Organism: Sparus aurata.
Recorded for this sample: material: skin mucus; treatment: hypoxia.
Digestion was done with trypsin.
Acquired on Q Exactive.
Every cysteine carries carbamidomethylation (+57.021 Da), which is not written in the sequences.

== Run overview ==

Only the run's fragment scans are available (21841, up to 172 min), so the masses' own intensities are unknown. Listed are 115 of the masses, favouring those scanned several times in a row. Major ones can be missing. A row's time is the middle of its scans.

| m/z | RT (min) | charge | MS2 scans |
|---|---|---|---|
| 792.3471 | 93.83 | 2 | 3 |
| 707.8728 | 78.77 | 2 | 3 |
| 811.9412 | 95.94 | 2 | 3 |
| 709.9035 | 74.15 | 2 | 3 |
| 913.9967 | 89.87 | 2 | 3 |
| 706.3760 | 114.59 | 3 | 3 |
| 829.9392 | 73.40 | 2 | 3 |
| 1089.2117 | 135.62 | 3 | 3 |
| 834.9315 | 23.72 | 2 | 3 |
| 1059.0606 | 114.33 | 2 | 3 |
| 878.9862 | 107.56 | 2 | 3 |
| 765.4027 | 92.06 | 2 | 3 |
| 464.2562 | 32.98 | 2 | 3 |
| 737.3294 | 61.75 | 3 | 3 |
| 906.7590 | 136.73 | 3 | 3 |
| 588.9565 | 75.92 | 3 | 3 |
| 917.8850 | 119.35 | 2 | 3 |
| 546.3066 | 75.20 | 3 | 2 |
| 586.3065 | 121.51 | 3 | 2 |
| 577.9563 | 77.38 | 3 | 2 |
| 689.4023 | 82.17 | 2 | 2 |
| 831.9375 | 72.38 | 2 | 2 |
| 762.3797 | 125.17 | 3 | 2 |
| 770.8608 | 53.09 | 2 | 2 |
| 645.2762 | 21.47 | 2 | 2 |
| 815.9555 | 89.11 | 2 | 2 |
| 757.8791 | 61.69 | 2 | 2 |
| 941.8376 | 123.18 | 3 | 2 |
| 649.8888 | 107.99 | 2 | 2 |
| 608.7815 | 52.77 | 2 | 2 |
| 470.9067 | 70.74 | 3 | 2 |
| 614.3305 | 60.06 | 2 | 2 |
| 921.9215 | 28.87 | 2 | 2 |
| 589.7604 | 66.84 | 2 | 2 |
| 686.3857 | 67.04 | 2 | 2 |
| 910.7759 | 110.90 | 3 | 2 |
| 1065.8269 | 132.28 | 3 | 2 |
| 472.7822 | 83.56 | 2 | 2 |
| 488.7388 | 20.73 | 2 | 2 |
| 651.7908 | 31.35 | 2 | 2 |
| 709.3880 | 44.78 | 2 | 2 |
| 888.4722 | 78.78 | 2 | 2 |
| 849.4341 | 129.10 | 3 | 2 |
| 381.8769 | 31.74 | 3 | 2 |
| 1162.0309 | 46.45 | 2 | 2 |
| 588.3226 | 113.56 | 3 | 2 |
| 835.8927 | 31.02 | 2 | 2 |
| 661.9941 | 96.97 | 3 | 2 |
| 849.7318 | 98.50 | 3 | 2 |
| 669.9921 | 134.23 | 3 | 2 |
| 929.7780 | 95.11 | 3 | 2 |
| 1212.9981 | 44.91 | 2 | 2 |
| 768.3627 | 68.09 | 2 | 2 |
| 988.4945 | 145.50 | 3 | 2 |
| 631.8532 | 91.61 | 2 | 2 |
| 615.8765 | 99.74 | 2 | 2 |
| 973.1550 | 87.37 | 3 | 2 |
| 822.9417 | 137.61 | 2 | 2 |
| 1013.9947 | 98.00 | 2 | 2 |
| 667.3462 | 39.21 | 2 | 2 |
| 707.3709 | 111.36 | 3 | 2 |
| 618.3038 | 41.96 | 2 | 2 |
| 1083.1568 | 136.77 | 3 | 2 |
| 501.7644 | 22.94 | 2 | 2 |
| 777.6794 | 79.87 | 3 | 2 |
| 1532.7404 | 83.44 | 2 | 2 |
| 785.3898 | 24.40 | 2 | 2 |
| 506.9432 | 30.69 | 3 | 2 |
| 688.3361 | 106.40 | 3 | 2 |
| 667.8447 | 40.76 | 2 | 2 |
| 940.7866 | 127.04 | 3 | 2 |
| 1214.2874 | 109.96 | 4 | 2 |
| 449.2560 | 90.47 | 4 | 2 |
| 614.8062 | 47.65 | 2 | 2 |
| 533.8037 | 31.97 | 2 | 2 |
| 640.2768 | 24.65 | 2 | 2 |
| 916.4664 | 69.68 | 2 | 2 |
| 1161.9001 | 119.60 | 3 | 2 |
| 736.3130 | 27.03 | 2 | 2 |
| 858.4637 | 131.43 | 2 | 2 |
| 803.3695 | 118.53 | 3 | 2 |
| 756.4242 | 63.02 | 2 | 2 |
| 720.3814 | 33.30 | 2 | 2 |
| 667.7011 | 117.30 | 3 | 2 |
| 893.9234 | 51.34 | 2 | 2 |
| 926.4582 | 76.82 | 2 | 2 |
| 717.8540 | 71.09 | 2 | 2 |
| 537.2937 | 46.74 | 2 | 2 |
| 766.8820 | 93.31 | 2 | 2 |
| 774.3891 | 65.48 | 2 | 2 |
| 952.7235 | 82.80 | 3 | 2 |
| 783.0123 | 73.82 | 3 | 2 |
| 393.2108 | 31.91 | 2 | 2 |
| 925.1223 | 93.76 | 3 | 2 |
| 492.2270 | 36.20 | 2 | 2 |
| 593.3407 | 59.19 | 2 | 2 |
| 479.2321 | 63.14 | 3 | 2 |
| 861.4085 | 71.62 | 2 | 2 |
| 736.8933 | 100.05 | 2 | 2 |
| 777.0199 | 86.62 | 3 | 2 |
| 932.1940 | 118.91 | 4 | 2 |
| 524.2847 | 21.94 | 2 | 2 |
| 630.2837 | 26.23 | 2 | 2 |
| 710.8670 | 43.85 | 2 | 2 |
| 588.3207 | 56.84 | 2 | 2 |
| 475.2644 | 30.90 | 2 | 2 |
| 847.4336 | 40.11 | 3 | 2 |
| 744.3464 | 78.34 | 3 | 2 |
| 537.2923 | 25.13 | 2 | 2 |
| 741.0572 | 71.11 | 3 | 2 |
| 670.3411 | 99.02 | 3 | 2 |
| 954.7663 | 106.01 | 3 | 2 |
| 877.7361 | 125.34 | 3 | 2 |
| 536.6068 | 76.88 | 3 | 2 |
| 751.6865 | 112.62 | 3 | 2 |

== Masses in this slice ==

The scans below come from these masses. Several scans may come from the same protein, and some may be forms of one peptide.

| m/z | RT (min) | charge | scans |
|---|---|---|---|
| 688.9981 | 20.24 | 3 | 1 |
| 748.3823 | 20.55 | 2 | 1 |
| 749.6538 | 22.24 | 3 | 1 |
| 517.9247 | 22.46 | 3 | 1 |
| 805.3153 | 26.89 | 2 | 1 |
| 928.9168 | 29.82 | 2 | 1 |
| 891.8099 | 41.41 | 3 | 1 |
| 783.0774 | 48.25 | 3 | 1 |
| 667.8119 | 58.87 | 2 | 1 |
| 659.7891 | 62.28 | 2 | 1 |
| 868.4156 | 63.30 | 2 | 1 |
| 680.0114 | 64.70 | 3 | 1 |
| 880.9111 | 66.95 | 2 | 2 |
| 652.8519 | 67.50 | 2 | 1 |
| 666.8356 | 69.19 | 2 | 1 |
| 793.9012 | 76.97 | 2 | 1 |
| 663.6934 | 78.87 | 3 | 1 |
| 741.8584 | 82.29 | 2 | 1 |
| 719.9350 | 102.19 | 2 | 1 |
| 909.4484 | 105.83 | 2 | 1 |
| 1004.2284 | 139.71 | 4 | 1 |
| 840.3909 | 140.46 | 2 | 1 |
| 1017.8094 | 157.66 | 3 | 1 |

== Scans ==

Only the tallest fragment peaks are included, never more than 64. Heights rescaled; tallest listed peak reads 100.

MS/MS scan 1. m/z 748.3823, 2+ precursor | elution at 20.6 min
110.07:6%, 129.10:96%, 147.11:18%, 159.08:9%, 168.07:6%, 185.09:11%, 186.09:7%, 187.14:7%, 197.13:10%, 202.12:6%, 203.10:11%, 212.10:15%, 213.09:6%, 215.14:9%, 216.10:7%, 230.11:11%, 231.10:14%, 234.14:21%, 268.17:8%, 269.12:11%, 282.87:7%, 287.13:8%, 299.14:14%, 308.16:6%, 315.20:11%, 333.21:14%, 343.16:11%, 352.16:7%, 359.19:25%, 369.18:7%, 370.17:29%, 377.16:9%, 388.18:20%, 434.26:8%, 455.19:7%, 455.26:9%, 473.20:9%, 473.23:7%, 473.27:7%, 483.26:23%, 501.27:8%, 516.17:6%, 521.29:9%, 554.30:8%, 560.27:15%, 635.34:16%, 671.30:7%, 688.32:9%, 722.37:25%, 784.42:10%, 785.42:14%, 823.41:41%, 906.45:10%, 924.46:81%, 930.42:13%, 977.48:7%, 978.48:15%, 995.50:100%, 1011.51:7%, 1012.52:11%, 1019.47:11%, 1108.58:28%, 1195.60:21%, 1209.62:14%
Marked peaks:
y1 +K	147.11
y2 +S	234.14
y3 +V	333.21
y4 +T	434.26
y5 +S	521.29
y6 +N	635.34
y7 +S	722.37
y8 +T	823.41
y9 +T	924.46
y10 +A	995.50
y11 +L	1108.58
y12 +T	1209.62
b2 +AS	159.08
b3 +Q	287.13
b4 +T	388.18
b5 +L	501.27
y1-H2O	129.10
y3-H2O	315.20
y9-H2O	906.45
y10-H2O	977.48
b3-H2O	269.12
b4-H2O	370.17
b5-H2O	483.26
b6-H2O	554.30
a5	473.27
int(TT-H2O)	185.09
int(TL-CO)	187.14
int(TL-H2O)	197.13
int(QT-CO)	202.12
int(TT)	203.10
int(QT-H2O)	212.10
int(TL)	215.14
int(SQ)	216.10
int(QT)	230.11
Match: ASQTLATTSNSTVSK
Confidence in the match: 0.99

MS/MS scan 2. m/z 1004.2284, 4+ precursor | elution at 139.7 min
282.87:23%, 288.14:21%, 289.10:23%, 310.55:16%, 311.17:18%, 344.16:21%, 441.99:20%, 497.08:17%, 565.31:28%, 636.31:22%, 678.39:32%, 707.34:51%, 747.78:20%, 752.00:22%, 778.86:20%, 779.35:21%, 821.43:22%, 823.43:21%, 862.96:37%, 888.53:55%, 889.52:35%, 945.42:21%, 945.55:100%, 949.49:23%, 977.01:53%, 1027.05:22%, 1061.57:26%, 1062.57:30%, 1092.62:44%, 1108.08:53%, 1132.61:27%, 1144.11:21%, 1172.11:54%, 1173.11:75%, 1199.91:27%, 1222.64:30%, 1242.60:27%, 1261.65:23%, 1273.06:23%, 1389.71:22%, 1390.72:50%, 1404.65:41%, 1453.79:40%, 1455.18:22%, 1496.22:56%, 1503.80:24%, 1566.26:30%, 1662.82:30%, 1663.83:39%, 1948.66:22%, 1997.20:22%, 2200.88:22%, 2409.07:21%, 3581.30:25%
Marked peaks:
y4	565.31
y5 +L	678.39
y7 +PI	888.53
y8 +G	945.55
y9 +F	1092.62
y12 +PTY	1453.79
y14^2 +RD	862.96
y16^2 +ID	977.01
y18^2 +YV	1108.08
y20^2 +GA	1172.11
y21^2 +T	1222.64
y26^2	1496.22
Match: LCQQQDLHSDTDETGAYVIDRDPTYFGPILNYLR
Confidence in the match: 0.90

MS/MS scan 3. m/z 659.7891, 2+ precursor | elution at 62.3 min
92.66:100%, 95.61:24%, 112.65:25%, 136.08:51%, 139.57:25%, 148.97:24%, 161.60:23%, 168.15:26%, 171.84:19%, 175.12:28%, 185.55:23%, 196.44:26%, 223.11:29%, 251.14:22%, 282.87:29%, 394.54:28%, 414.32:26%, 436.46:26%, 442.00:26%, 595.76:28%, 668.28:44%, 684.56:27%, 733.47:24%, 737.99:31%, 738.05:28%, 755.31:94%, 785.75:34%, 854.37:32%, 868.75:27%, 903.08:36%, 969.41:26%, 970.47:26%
Marked peaks:
y1 +R	175.12
y5	668.28
y6 +S	755.31
y7 +V	854.37
y8 +D	969.41
imm. Y	136.08
Match: VSYDVSGFCER
Confidence in the match: 0.99

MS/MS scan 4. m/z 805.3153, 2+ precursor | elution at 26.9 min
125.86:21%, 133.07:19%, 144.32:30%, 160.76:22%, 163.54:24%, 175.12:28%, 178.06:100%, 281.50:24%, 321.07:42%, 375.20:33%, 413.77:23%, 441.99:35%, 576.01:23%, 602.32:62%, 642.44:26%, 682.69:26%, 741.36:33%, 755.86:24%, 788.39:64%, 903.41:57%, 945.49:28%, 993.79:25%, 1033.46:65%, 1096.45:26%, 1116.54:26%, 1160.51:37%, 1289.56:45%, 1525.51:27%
Marked peaks:
y1 +R	175.12
y3 +AE	375.20
y5 +IN	602.32
y7 +AD	788.39
y8 +D	903.41
y11 +GAE	1160.51
y12 +E	1289.56
b2 +CC	321.07
Match: CCEGAEDADINAER
Confidence in the match: 0.99

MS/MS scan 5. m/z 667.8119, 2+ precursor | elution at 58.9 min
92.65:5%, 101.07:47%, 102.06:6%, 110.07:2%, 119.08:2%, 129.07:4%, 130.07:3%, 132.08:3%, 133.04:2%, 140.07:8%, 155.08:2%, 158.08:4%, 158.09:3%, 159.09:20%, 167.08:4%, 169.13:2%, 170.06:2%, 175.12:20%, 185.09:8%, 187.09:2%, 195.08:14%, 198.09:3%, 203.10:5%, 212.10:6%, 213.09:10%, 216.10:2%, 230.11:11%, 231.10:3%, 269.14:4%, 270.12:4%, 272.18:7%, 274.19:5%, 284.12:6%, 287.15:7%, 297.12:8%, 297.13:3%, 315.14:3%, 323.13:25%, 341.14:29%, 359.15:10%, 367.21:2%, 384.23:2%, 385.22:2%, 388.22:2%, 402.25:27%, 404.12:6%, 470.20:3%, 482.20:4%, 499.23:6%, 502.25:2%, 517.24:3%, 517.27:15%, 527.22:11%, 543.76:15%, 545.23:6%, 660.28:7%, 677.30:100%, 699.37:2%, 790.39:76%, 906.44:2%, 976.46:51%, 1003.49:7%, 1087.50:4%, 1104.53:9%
Marked peaks:
y1 +R	175.12
y2 +V	274.19
y3 +Q	402.25
y4 +D	517.27
y5 +C	677.30
y6 +I	790.39
y7 +W	976.46
y8 +Q	1104.53
b2 +ET	231.10
b3 +Q	359.15
b4 +W	545.23
y1-NH3	158.09
y3-H2O	384.23
y3-NH3	385.22
y5-NH3	660.28
y8-NH3	1087.50
y8-H2O^2	543.76
b2-H2O	213.09
b3-H2O	341.14
b4-H2O	527.22
a1	102.06
a2	203.10
a4	517.24
int(TQ-H2O)	212.10
int(TQ)	230.11
int(QW-CO)	287.15
int(QW)	315.14
int(CDQ)	404.12
imm. Q	101.07
imm. C(cam)	133.04
imm. W	159.09
Match: ETQWICDQVR
Confidence in the match: 0.99

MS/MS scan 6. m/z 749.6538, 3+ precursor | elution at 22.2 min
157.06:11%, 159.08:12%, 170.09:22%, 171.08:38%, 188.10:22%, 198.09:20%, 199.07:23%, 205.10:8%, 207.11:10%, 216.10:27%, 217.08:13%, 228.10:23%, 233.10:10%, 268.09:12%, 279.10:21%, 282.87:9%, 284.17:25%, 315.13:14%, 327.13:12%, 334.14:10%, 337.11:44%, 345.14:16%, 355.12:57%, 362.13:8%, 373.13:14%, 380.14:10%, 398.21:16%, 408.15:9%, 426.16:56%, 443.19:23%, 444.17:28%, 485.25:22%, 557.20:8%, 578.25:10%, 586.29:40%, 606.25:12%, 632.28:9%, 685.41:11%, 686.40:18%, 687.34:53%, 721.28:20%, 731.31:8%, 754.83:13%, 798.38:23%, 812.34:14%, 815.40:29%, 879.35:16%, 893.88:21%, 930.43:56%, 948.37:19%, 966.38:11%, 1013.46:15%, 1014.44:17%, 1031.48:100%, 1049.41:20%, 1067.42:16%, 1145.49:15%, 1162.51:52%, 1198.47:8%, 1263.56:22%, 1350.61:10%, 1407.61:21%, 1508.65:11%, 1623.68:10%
Marked peaks:
y2 +HK	284.17
y3 +N	398.21
y4 +S	485.25
y5 +T	586.29
y6 +T	687.34
y7 +Q	815.40
y8 +D	930.43
y9 +T	1031.48
y10 +M	1162.51
y11 +T	1263.56
y11^2	632.28
y13 +GS	1407.61
y14^2 +T	754.83
y15 +D	1623.68
y15^2	812.34
y16^2 +Y	893.88
b2 +QS	216.10
y7-NH3	798.38
y9-H2O	1013.46
y9-NH3	1014.44
y10-NH3	1145.49
b2-H2O	198.09
b2-NH3	199.07
b4-NH3	373.13
b5-H2O	443.19
b5-NH3	444.17
b6-H2O	606.25
b7-H2O	721.28
b9-H2O	879.35
b10-H2O	966.38
b11-H2O	1067.42
b12-H2O	1198.47
a2	188.10
int(SA)	159.08
int(TM-CO)	205.10
int(DT)	217.08
int(TM)	233.10
int(YD)	279.10
int(TDQ-H2O)	327.13
int(TMT)	334.14
int(TDQ)	345.14
int(YDT-H2O)	362.13
int(YDT)	380.14
Match: QSSSAYDTGSTMTDQTTSNHK
Confidence in the match: 0.99

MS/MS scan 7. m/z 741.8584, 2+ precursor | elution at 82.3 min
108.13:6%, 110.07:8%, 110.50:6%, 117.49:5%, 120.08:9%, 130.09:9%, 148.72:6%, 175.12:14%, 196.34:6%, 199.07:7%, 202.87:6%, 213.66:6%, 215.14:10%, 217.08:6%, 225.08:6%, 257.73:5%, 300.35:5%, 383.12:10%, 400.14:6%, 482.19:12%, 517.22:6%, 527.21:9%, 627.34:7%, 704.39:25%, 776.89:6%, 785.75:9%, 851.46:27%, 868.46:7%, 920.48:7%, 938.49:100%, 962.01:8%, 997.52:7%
Marked peaks:
y1 +R	175.12
y6	704.39
y7 +F	851.46
y8 +S	938.49
b2 +ES	217.08
y8-H2O	920.48
b2-H2O	199.07
b5-H2O	527.21
int(TL)	215.14
imm. F	120.08
Match: ESDNVSFSTLVER
Confidence in the match: 0.90

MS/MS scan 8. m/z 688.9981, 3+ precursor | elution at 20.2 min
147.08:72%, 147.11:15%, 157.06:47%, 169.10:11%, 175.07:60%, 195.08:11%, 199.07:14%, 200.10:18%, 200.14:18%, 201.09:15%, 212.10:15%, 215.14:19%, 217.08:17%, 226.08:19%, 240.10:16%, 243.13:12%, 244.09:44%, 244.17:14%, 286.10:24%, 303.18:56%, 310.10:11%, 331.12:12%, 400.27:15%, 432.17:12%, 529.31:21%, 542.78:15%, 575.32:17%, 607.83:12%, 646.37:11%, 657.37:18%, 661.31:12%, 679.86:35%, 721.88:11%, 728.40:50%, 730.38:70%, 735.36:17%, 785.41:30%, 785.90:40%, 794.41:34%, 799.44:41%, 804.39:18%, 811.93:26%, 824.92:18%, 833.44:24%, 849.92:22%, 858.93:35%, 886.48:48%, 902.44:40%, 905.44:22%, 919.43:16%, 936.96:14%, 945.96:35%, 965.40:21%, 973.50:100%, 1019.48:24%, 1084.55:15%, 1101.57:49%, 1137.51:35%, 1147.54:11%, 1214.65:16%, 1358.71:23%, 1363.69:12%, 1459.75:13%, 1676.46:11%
Marked peaks:
y1 +K	147.11
y2 +P	244.17
y3 +R	400.27
y4 +E	529.31
y5 +Q	657.37
y6 +A	728.40
y7 +A	799.44
y8 +S	886.48
y9 +S	973.50
y10 +Q	1101.57
y11 +L	1214.65
y11^2	607.83
y13 +GS	1358.71
y13^2	679.86
y14 +T	1459.75
y14^2	730.38
y15^2 +Q	794.41
y16^2 +E	858.93
y17^2 +S	902.44
y18^2 +S	945.96
b2 +SS	175.07
y10-NH3^2	542.78
y15-H2O^2	785.41
y15-NH3^2	785.90
y16-H2O^2	849.92
y18-H2O^2	936.96
b2-H2O	157.06
b3-H2O	244.09
b4-H2O	331.12
a2	147.08
int(SE-H2O)	199.07
int(AQ)	200.10
int(SE)	217.08
int(SSEQ)	432.17
Match: SSSSEQTGSLQSSAAQERPK
Confidence in the match: 0.99

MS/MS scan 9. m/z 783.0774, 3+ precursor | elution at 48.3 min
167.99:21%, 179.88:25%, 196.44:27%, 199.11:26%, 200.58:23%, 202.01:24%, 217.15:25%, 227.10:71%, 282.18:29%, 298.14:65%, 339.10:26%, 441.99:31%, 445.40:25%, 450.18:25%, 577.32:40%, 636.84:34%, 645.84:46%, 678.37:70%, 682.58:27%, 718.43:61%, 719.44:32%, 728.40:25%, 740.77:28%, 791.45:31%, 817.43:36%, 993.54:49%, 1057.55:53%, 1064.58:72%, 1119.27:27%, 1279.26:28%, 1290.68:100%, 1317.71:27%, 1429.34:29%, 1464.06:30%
Marked peaks:
y5	577.32
y6 +T	678.37
y7 +L	791.45
y9 +TT	993.54
y10 +A	1064.58
y12 +PE	1290.68
y12^2	645.84
b11	1057.55
y12-H2O^2	636.84
int(APE)	298.14
Match: GTTAKPVETTAPEATTLTVETTK
Confidence in the match: 0.90

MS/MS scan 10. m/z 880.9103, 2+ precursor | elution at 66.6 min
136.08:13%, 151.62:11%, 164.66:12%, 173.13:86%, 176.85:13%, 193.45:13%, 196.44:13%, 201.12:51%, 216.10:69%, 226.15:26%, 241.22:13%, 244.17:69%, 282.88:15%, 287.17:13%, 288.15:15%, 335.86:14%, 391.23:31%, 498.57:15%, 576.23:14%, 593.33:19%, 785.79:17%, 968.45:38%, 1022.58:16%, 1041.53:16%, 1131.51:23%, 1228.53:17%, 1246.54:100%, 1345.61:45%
Marked peaks:
y2 +PK	244.17
y3 +F	391.23
y5 +TT	593.33
y8 +SCQ	968.45
y9 +Y	1131.51
y10 +D	1246.54
y11 +V	1345.61
b2 +SL	201.12
b3 +S	288.15
y2-H2O	226.15
y10-H2O	1228.53
a2	173.13
int(SQ)	216.10
imm. Y	136.08
Match: SLSQVDYSCQTTFPK
Confidence in the match: 0.99

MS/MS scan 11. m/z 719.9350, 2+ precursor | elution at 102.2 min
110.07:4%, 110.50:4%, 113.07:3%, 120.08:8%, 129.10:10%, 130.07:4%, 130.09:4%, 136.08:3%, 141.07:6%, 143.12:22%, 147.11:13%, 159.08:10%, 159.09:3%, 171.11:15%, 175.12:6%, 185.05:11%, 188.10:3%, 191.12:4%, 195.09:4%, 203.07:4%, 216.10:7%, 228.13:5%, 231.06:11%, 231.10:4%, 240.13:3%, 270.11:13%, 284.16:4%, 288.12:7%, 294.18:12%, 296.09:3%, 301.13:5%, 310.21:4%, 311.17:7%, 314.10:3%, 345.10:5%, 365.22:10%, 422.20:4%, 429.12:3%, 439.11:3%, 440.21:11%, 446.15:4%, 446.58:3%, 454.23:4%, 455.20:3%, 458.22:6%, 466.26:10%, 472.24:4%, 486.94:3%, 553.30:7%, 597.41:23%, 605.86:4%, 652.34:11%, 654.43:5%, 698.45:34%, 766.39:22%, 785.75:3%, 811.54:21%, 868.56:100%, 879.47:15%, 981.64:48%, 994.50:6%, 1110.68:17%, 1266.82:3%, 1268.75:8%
Marked peaks:
y1 +R	175.12
y5	597.41
y6 +T	698.45
y7 +I	811.54
y8 +G	868.56
y9 +L	981.64
y10 +E	1110.68
y12 +GT	1268.75
b2 +AV	171.11
b3 +G	228.13
b5 +TE	458.22
b4-H2O	311.17
b5-H2O	440.21
b6-H2O	553.30
a2	143.12
int(GT-H2O)	141.07
int(GT)	159.08
int(TE)	231.10
int(GTE-H2O)	270.11
int(GTE)	288.12
int(PVI)	310.21
Match: AVGTELGITPVIIR
Confidence in the match: 0.99
Further peaks fit a co-eluting peptide: DDNTDINWTAFK (2+), giving y1 147.11, b2 231.06, y2 294.18, b3 345.10, y3 365.22, b4 446.15, y4 466.26, y5 652.34, y6 766.39, y7 879.47, y8 994.50

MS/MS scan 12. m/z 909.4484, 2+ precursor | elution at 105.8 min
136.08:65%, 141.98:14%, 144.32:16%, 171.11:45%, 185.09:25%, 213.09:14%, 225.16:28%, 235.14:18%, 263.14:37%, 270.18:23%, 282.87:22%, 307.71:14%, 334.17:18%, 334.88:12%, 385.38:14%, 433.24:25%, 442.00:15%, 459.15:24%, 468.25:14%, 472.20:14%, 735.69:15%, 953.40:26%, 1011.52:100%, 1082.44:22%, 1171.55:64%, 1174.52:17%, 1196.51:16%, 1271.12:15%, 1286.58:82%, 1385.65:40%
Marked peaks:
y9	1011.52
y10 +C	1171.55
y11 +D	1286.58
y12 +V	1385.65
b2 +VA	171.11
b3 +V	270.18
b4 +Y	433.24
int(VY-CO)	235.14
int(VY)	263.14
int(AVY)	334.17
imm. Y	136.08
Match: VAVYVDCPAGTLSFYR
Confidence in the match: 0.90

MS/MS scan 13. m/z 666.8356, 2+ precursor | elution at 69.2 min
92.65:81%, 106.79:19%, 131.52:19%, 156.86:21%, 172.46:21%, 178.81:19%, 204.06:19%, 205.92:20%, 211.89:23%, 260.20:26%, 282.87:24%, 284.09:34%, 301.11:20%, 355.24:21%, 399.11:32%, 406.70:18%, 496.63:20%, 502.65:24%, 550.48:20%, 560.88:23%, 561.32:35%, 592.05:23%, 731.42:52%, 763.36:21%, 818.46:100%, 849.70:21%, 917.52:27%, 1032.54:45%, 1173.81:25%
Marked peaks:
y2 +LK	260.20
y5 +TAE	561.32
y7 +GL	731.42
y8 +S	818.46
y9 +V	917.52
y10 +D	1032.54
b3 +NGE	301.11
b3-NH3	284.09
b4-NH3	399.11
Match: NGEDVSGLTAELK
Confidence in the match: 0.99

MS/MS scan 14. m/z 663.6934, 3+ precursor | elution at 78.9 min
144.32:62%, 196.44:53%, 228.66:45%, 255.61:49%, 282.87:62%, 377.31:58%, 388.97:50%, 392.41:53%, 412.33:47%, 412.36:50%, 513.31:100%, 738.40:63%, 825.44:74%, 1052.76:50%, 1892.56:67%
Marked peaks:
y4	513.31
b6	738.40
b7 +S	825.44
Match: RVQPAWSPPAGTEVPQLR
Confidence in the match: 0.60

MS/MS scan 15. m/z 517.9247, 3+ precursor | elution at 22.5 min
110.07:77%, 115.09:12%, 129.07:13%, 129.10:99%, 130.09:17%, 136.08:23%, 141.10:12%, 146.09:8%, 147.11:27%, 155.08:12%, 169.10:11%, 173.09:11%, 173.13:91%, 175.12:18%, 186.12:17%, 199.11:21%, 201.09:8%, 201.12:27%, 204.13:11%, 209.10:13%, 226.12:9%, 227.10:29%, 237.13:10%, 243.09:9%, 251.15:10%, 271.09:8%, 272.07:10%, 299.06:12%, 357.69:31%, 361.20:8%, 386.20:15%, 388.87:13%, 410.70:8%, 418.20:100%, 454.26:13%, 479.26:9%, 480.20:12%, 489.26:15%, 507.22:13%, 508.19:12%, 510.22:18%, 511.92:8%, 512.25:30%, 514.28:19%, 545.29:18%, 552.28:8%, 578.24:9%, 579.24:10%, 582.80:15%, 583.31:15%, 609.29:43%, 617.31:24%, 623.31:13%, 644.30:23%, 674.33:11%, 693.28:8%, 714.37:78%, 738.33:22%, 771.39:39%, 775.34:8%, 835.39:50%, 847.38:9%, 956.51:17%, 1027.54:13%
Marked peaks:
y1 +R	175.12
y2 +W	361.20
y3 +Q	489.26
y4 +Q	617.31
y5 +P	714.37
y5^2	357.69
y8 +GGK	956.51
y9 +A	1027.54
y9^2	514.28
y10^2 +H	582.80
y10^3	388.87
b2-H2O	271.09
b2-NH3	272.07
b4-H2O	507.22
b4-NH3	508.19
b5-H2O	578.24
b5-NH3	579.24
b7-NH3	693.28
b8-H2O^2	410.70
precursor-H2O^3	511.92
precursor-NH3^3	512.25
imm. H	110.07
y10^2 isotope	583.31
Match: QCVHAGGKPQQWR
Confidence in the match: 0.99

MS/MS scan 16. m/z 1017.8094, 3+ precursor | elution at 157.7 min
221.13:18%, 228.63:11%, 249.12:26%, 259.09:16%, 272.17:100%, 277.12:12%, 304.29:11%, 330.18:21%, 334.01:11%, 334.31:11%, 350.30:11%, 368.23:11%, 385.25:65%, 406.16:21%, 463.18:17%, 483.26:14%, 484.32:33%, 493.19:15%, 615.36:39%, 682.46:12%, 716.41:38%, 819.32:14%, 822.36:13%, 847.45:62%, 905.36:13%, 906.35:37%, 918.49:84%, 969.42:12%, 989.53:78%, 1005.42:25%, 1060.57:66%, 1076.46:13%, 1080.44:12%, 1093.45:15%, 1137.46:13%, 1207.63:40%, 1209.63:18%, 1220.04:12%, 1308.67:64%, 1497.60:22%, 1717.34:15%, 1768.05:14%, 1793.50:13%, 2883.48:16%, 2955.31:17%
Marked peaks:
y2 +PR	272.17
y3 +L	385.25
y4 +V	484.32
y5 +M	615.36
y6 +T	716.41
y7 +M	847.45
y8 +A	918.49
y9 +A	989.53
y10 +A	1060.57
y11 +F	1207.63
y12 +T	1308.67
b4	463.18
b9	906.35
b10 +V	1005.42
b14	1497.60
y3-NH3	368.23
int(TF-CO)	221.13
int(TF)	249.12
int(EE)	259.09
int(FE)	277.12
int(FEE)	406.16
int(SFEE)	493.19
Match: SLDM(ox)DGN(deam)GVVSFEEFVTFAAAMTMVLPR
Confidence in the match: 0.90

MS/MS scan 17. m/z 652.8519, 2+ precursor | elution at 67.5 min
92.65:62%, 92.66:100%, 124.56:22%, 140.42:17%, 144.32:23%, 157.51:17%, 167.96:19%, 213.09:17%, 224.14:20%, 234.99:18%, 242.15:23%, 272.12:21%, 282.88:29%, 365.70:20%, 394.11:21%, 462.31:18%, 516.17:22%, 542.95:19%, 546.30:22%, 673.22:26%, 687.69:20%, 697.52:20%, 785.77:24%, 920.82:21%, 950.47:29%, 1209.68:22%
Marked peaks:
y5	546.30
y8 +QEF	950.47
b2 +QL	242.15
b2-H2O	224.14
Match: QLIQEFTAAQR
Confidence in the match: 0.90

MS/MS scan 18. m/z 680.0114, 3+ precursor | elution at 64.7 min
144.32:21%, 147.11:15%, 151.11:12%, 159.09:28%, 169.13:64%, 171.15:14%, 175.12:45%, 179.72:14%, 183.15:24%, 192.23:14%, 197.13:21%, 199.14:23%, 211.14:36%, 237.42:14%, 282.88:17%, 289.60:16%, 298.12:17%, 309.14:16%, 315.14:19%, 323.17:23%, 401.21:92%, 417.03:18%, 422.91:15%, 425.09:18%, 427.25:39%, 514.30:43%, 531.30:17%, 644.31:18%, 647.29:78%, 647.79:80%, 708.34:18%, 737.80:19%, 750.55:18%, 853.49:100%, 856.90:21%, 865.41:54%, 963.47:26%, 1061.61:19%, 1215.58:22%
Marked peaks:
y1 +R	175.12
y3 +PE	401.21
y4 +L	514.30
y7 +PNK	853.49
y7^2	427.25
y10 +CSD	1215.58
b2 +IP	211.14
a2	183.15
imm. W	159.09
Match: IPVWQQACSDPNKLPER
Confidence in the match: 0.90

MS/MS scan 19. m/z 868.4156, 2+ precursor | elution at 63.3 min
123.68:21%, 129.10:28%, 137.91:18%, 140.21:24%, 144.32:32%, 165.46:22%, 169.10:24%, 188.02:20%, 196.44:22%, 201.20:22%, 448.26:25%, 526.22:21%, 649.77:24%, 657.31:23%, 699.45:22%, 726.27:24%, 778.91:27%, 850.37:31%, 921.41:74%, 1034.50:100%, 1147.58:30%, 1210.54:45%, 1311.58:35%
Marked peaks:
y8	850.37
y9 +A	921.41
y10 +L	1034.50
y11 +I	1147.58
y1-H2O	129.10
b2-H2O	169.10
Match: VSSGEEILATDATDAEK
Confidence in the match: 0.90

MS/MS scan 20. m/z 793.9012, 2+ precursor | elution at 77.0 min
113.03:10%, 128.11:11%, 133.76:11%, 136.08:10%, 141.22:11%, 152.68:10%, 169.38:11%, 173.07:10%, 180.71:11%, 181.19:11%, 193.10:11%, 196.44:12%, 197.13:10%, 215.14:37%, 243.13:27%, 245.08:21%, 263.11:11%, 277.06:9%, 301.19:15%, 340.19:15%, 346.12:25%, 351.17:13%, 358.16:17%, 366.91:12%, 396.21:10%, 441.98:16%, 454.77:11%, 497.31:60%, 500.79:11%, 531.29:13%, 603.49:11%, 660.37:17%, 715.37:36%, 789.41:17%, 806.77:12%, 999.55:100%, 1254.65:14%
Marked peaks:
y7	999.55
b2 +LE	243.13
a2	215.14
Match: LEANCRHFDRIR
Confidence in the match: 0.40

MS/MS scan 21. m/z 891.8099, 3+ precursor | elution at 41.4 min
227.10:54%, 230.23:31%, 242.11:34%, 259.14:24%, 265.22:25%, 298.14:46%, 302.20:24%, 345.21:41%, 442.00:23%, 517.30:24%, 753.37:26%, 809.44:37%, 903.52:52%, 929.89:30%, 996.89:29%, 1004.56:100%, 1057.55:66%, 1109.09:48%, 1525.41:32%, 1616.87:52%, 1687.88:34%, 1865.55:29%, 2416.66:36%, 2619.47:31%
Against scan 9, this peptide measures about 326.20 Da heavier. Recurring here: scan 9's b11. Moved by the same mass: that scan's y5 to 903.52 (y8 here), y6 to 1004.56 (y9 here), y12 to 1616.87 (y15 here).
Marked peaks:
y3 +PTK	345.21
y8	903.52
y9 +T	1004.56
y15	1616.87
b11	1057.55
b3-H2O	242.11
int(PE)	227.10
int(APE)	298.14
Match: GTTAKPVETTAPEATTLTVETTKPTK
Confidence in the match: 0.60

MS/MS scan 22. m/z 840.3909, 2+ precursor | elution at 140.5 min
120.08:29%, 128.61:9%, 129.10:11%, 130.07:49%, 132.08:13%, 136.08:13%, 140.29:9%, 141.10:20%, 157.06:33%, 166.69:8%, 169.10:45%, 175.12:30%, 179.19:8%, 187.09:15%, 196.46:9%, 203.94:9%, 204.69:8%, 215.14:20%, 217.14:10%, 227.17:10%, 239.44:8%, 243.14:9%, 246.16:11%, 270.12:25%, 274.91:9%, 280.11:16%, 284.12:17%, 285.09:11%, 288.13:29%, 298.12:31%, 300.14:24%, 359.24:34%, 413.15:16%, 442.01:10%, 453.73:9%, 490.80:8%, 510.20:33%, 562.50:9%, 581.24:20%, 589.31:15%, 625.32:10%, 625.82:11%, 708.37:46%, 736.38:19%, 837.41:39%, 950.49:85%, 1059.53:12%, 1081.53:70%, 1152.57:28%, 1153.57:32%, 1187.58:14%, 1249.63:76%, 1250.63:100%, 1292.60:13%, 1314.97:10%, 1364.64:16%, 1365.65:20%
Marked peaks:
y1 +R	175.12
y2 +A	246.16
y3 +I	359.24
y6 +SFD	708.37
y7 +E	837.41
y8 +L	950.49
y9 +M	1081.53
y10 +A	1152.57
y11 +P	1249.63
y11^2	625.32
y12 +D	1364.64
b2-H2O	298.12
b3-H2O	413.15
b4-H2O	510.20
b5-H2O	581.24
a2	288.13
int(PA-CO)	141.10
int(PA)	169.10
int(LE-CO)	215.14
int(LE)	243.14
int(DPA)	284.12
int(PAM)	300.14
imm. F	120.08
y11^2 isotope	625.82
y10 isotope	1153.57
y11 isotope	1250.63
y12 isotope	1365.65
Match: EWDPAMLESFDIAR
Confidence in the match: 0.99

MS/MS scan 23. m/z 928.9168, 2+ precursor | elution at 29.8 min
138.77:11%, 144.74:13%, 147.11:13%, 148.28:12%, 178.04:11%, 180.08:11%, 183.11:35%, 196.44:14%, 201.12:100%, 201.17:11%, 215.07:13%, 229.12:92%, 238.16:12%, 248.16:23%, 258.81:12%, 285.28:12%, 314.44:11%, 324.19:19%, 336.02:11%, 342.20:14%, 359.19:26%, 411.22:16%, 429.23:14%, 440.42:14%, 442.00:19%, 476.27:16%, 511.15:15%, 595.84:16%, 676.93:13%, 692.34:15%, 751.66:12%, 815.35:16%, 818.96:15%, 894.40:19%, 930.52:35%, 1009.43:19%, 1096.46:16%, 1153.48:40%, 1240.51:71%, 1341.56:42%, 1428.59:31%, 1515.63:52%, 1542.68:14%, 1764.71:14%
Marked peaks:
y1 +K	147.11
y2 +T	248.16
y4 +VE	476.27
y6 +SE	692.34
y8 +SD	894.40
y9 +D	1009.43
y10 +S	1096.46
y11 +G	1153.48
y12 +S	1240.51
y13 +T	1341.56
y14 +S	1428.59
y15 +S	1515.63
b2 +EV	229.12
b3 +L	342.20
b4 +S	429.23
y3-H2O	359.19
b3-H2O	324.19
b4-H2O	411.22
a2	201.12
Match: EVLSSTSGSDSDSEVETK
Confidence in the match: 0.99

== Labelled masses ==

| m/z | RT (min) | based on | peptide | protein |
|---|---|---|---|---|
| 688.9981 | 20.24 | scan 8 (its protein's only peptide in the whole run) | SSSSEQTGSLQSSAAQERPK | ARID1A (rests on one peptide) |
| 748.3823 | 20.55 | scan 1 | ASQTLATTSNSTVSK | Ubiquitin associated protein 2b (A0A671VN86) |
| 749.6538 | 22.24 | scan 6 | QSSSAYDTGSTMTDQTTSNHK | fam83hb |
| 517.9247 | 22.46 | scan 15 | QCVHAGGKPQQWR | VWFD domain-containing protein (A0A671UB16) |
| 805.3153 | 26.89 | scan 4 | CCEGAEDADINAER | ADPRS |
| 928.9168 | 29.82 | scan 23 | EVLSSTSGSDSDSEVETK | sub1 |
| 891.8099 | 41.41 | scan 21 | GTTAKPVETTAPEATTLTVETTKPTK (uncertain) | VWFD domain-containing protein (A0A671UB16), if the peptide is right |
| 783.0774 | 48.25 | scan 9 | GTTAKPVETTAPEATTLTVETTK | VWFD domain-containing protein (A0A671UB16) |
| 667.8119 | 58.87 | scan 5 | ETQWICDQVR | Cystatin-B (A0A671W8Y5) |
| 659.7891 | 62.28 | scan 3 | VSYDVSGFCER | myo1eb |
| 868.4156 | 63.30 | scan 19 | VSSGEEILATDATDAEK | fam83hb |
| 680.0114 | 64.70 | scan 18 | IPVWQQACSDPNKLPER | BAIAP2 |
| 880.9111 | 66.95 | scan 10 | SLSQVDYSCQTTFPK | VWFD domain-containing protein (A0A671UB16) |
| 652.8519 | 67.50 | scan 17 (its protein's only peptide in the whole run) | QLIQEFTAAQR | EXOC5 (rests on one peptide) |
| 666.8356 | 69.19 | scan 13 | NGEDVSGLTAELK | GSTO1 |
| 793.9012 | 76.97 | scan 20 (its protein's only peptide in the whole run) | LEANCRHFDRIR (only a guess) | Ig-like domain-containing protein (A0A671TLF1), if the peptide is right (rests on one peptide) |
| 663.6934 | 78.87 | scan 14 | RVQPAWSPPAGTEVPQLR (uncertain) | CARS1, if the peptide is right |
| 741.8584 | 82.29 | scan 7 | ESDNVSFSTLVER | GFPT2 |
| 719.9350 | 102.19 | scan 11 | AVGTELGITPVIIR | NPEPL1 |
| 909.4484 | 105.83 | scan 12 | VAVYVDCPAGTLSFYR | B30.2/SPRY domain-containing protein (A0A671WV91) |
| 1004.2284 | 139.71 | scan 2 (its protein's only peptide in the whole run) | LCQQQDLHSDTDETGAYVIDRDPTYFGPILNYLR | kctd17 (rests on one peptide) |
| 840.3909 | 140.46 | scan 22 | EWDPAMLESFDIAR | stard14 |
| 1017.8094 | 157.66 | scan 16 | SLDM(ox)DGN(deam)GVVSFEEFVTFAAAMTMVLPR | EF-hand domain-containing protein (A0A671W847) |

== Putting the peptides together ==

- Scans 6 and 19: 2 peptides of Family with sequence similarity 83 member Hb (fam83hb, A0A671UF93). These scans cover residues 968-984 and 1071-1091 of its 1202 residues.
- Scans 9, 10 and 15: 3 peptides of VWFD domain-containing protein (A0A671UB16). These scans cover residues 216-228, 604-618 and 1255-1277 of its 1468 residues. Scan 21 may belong here too.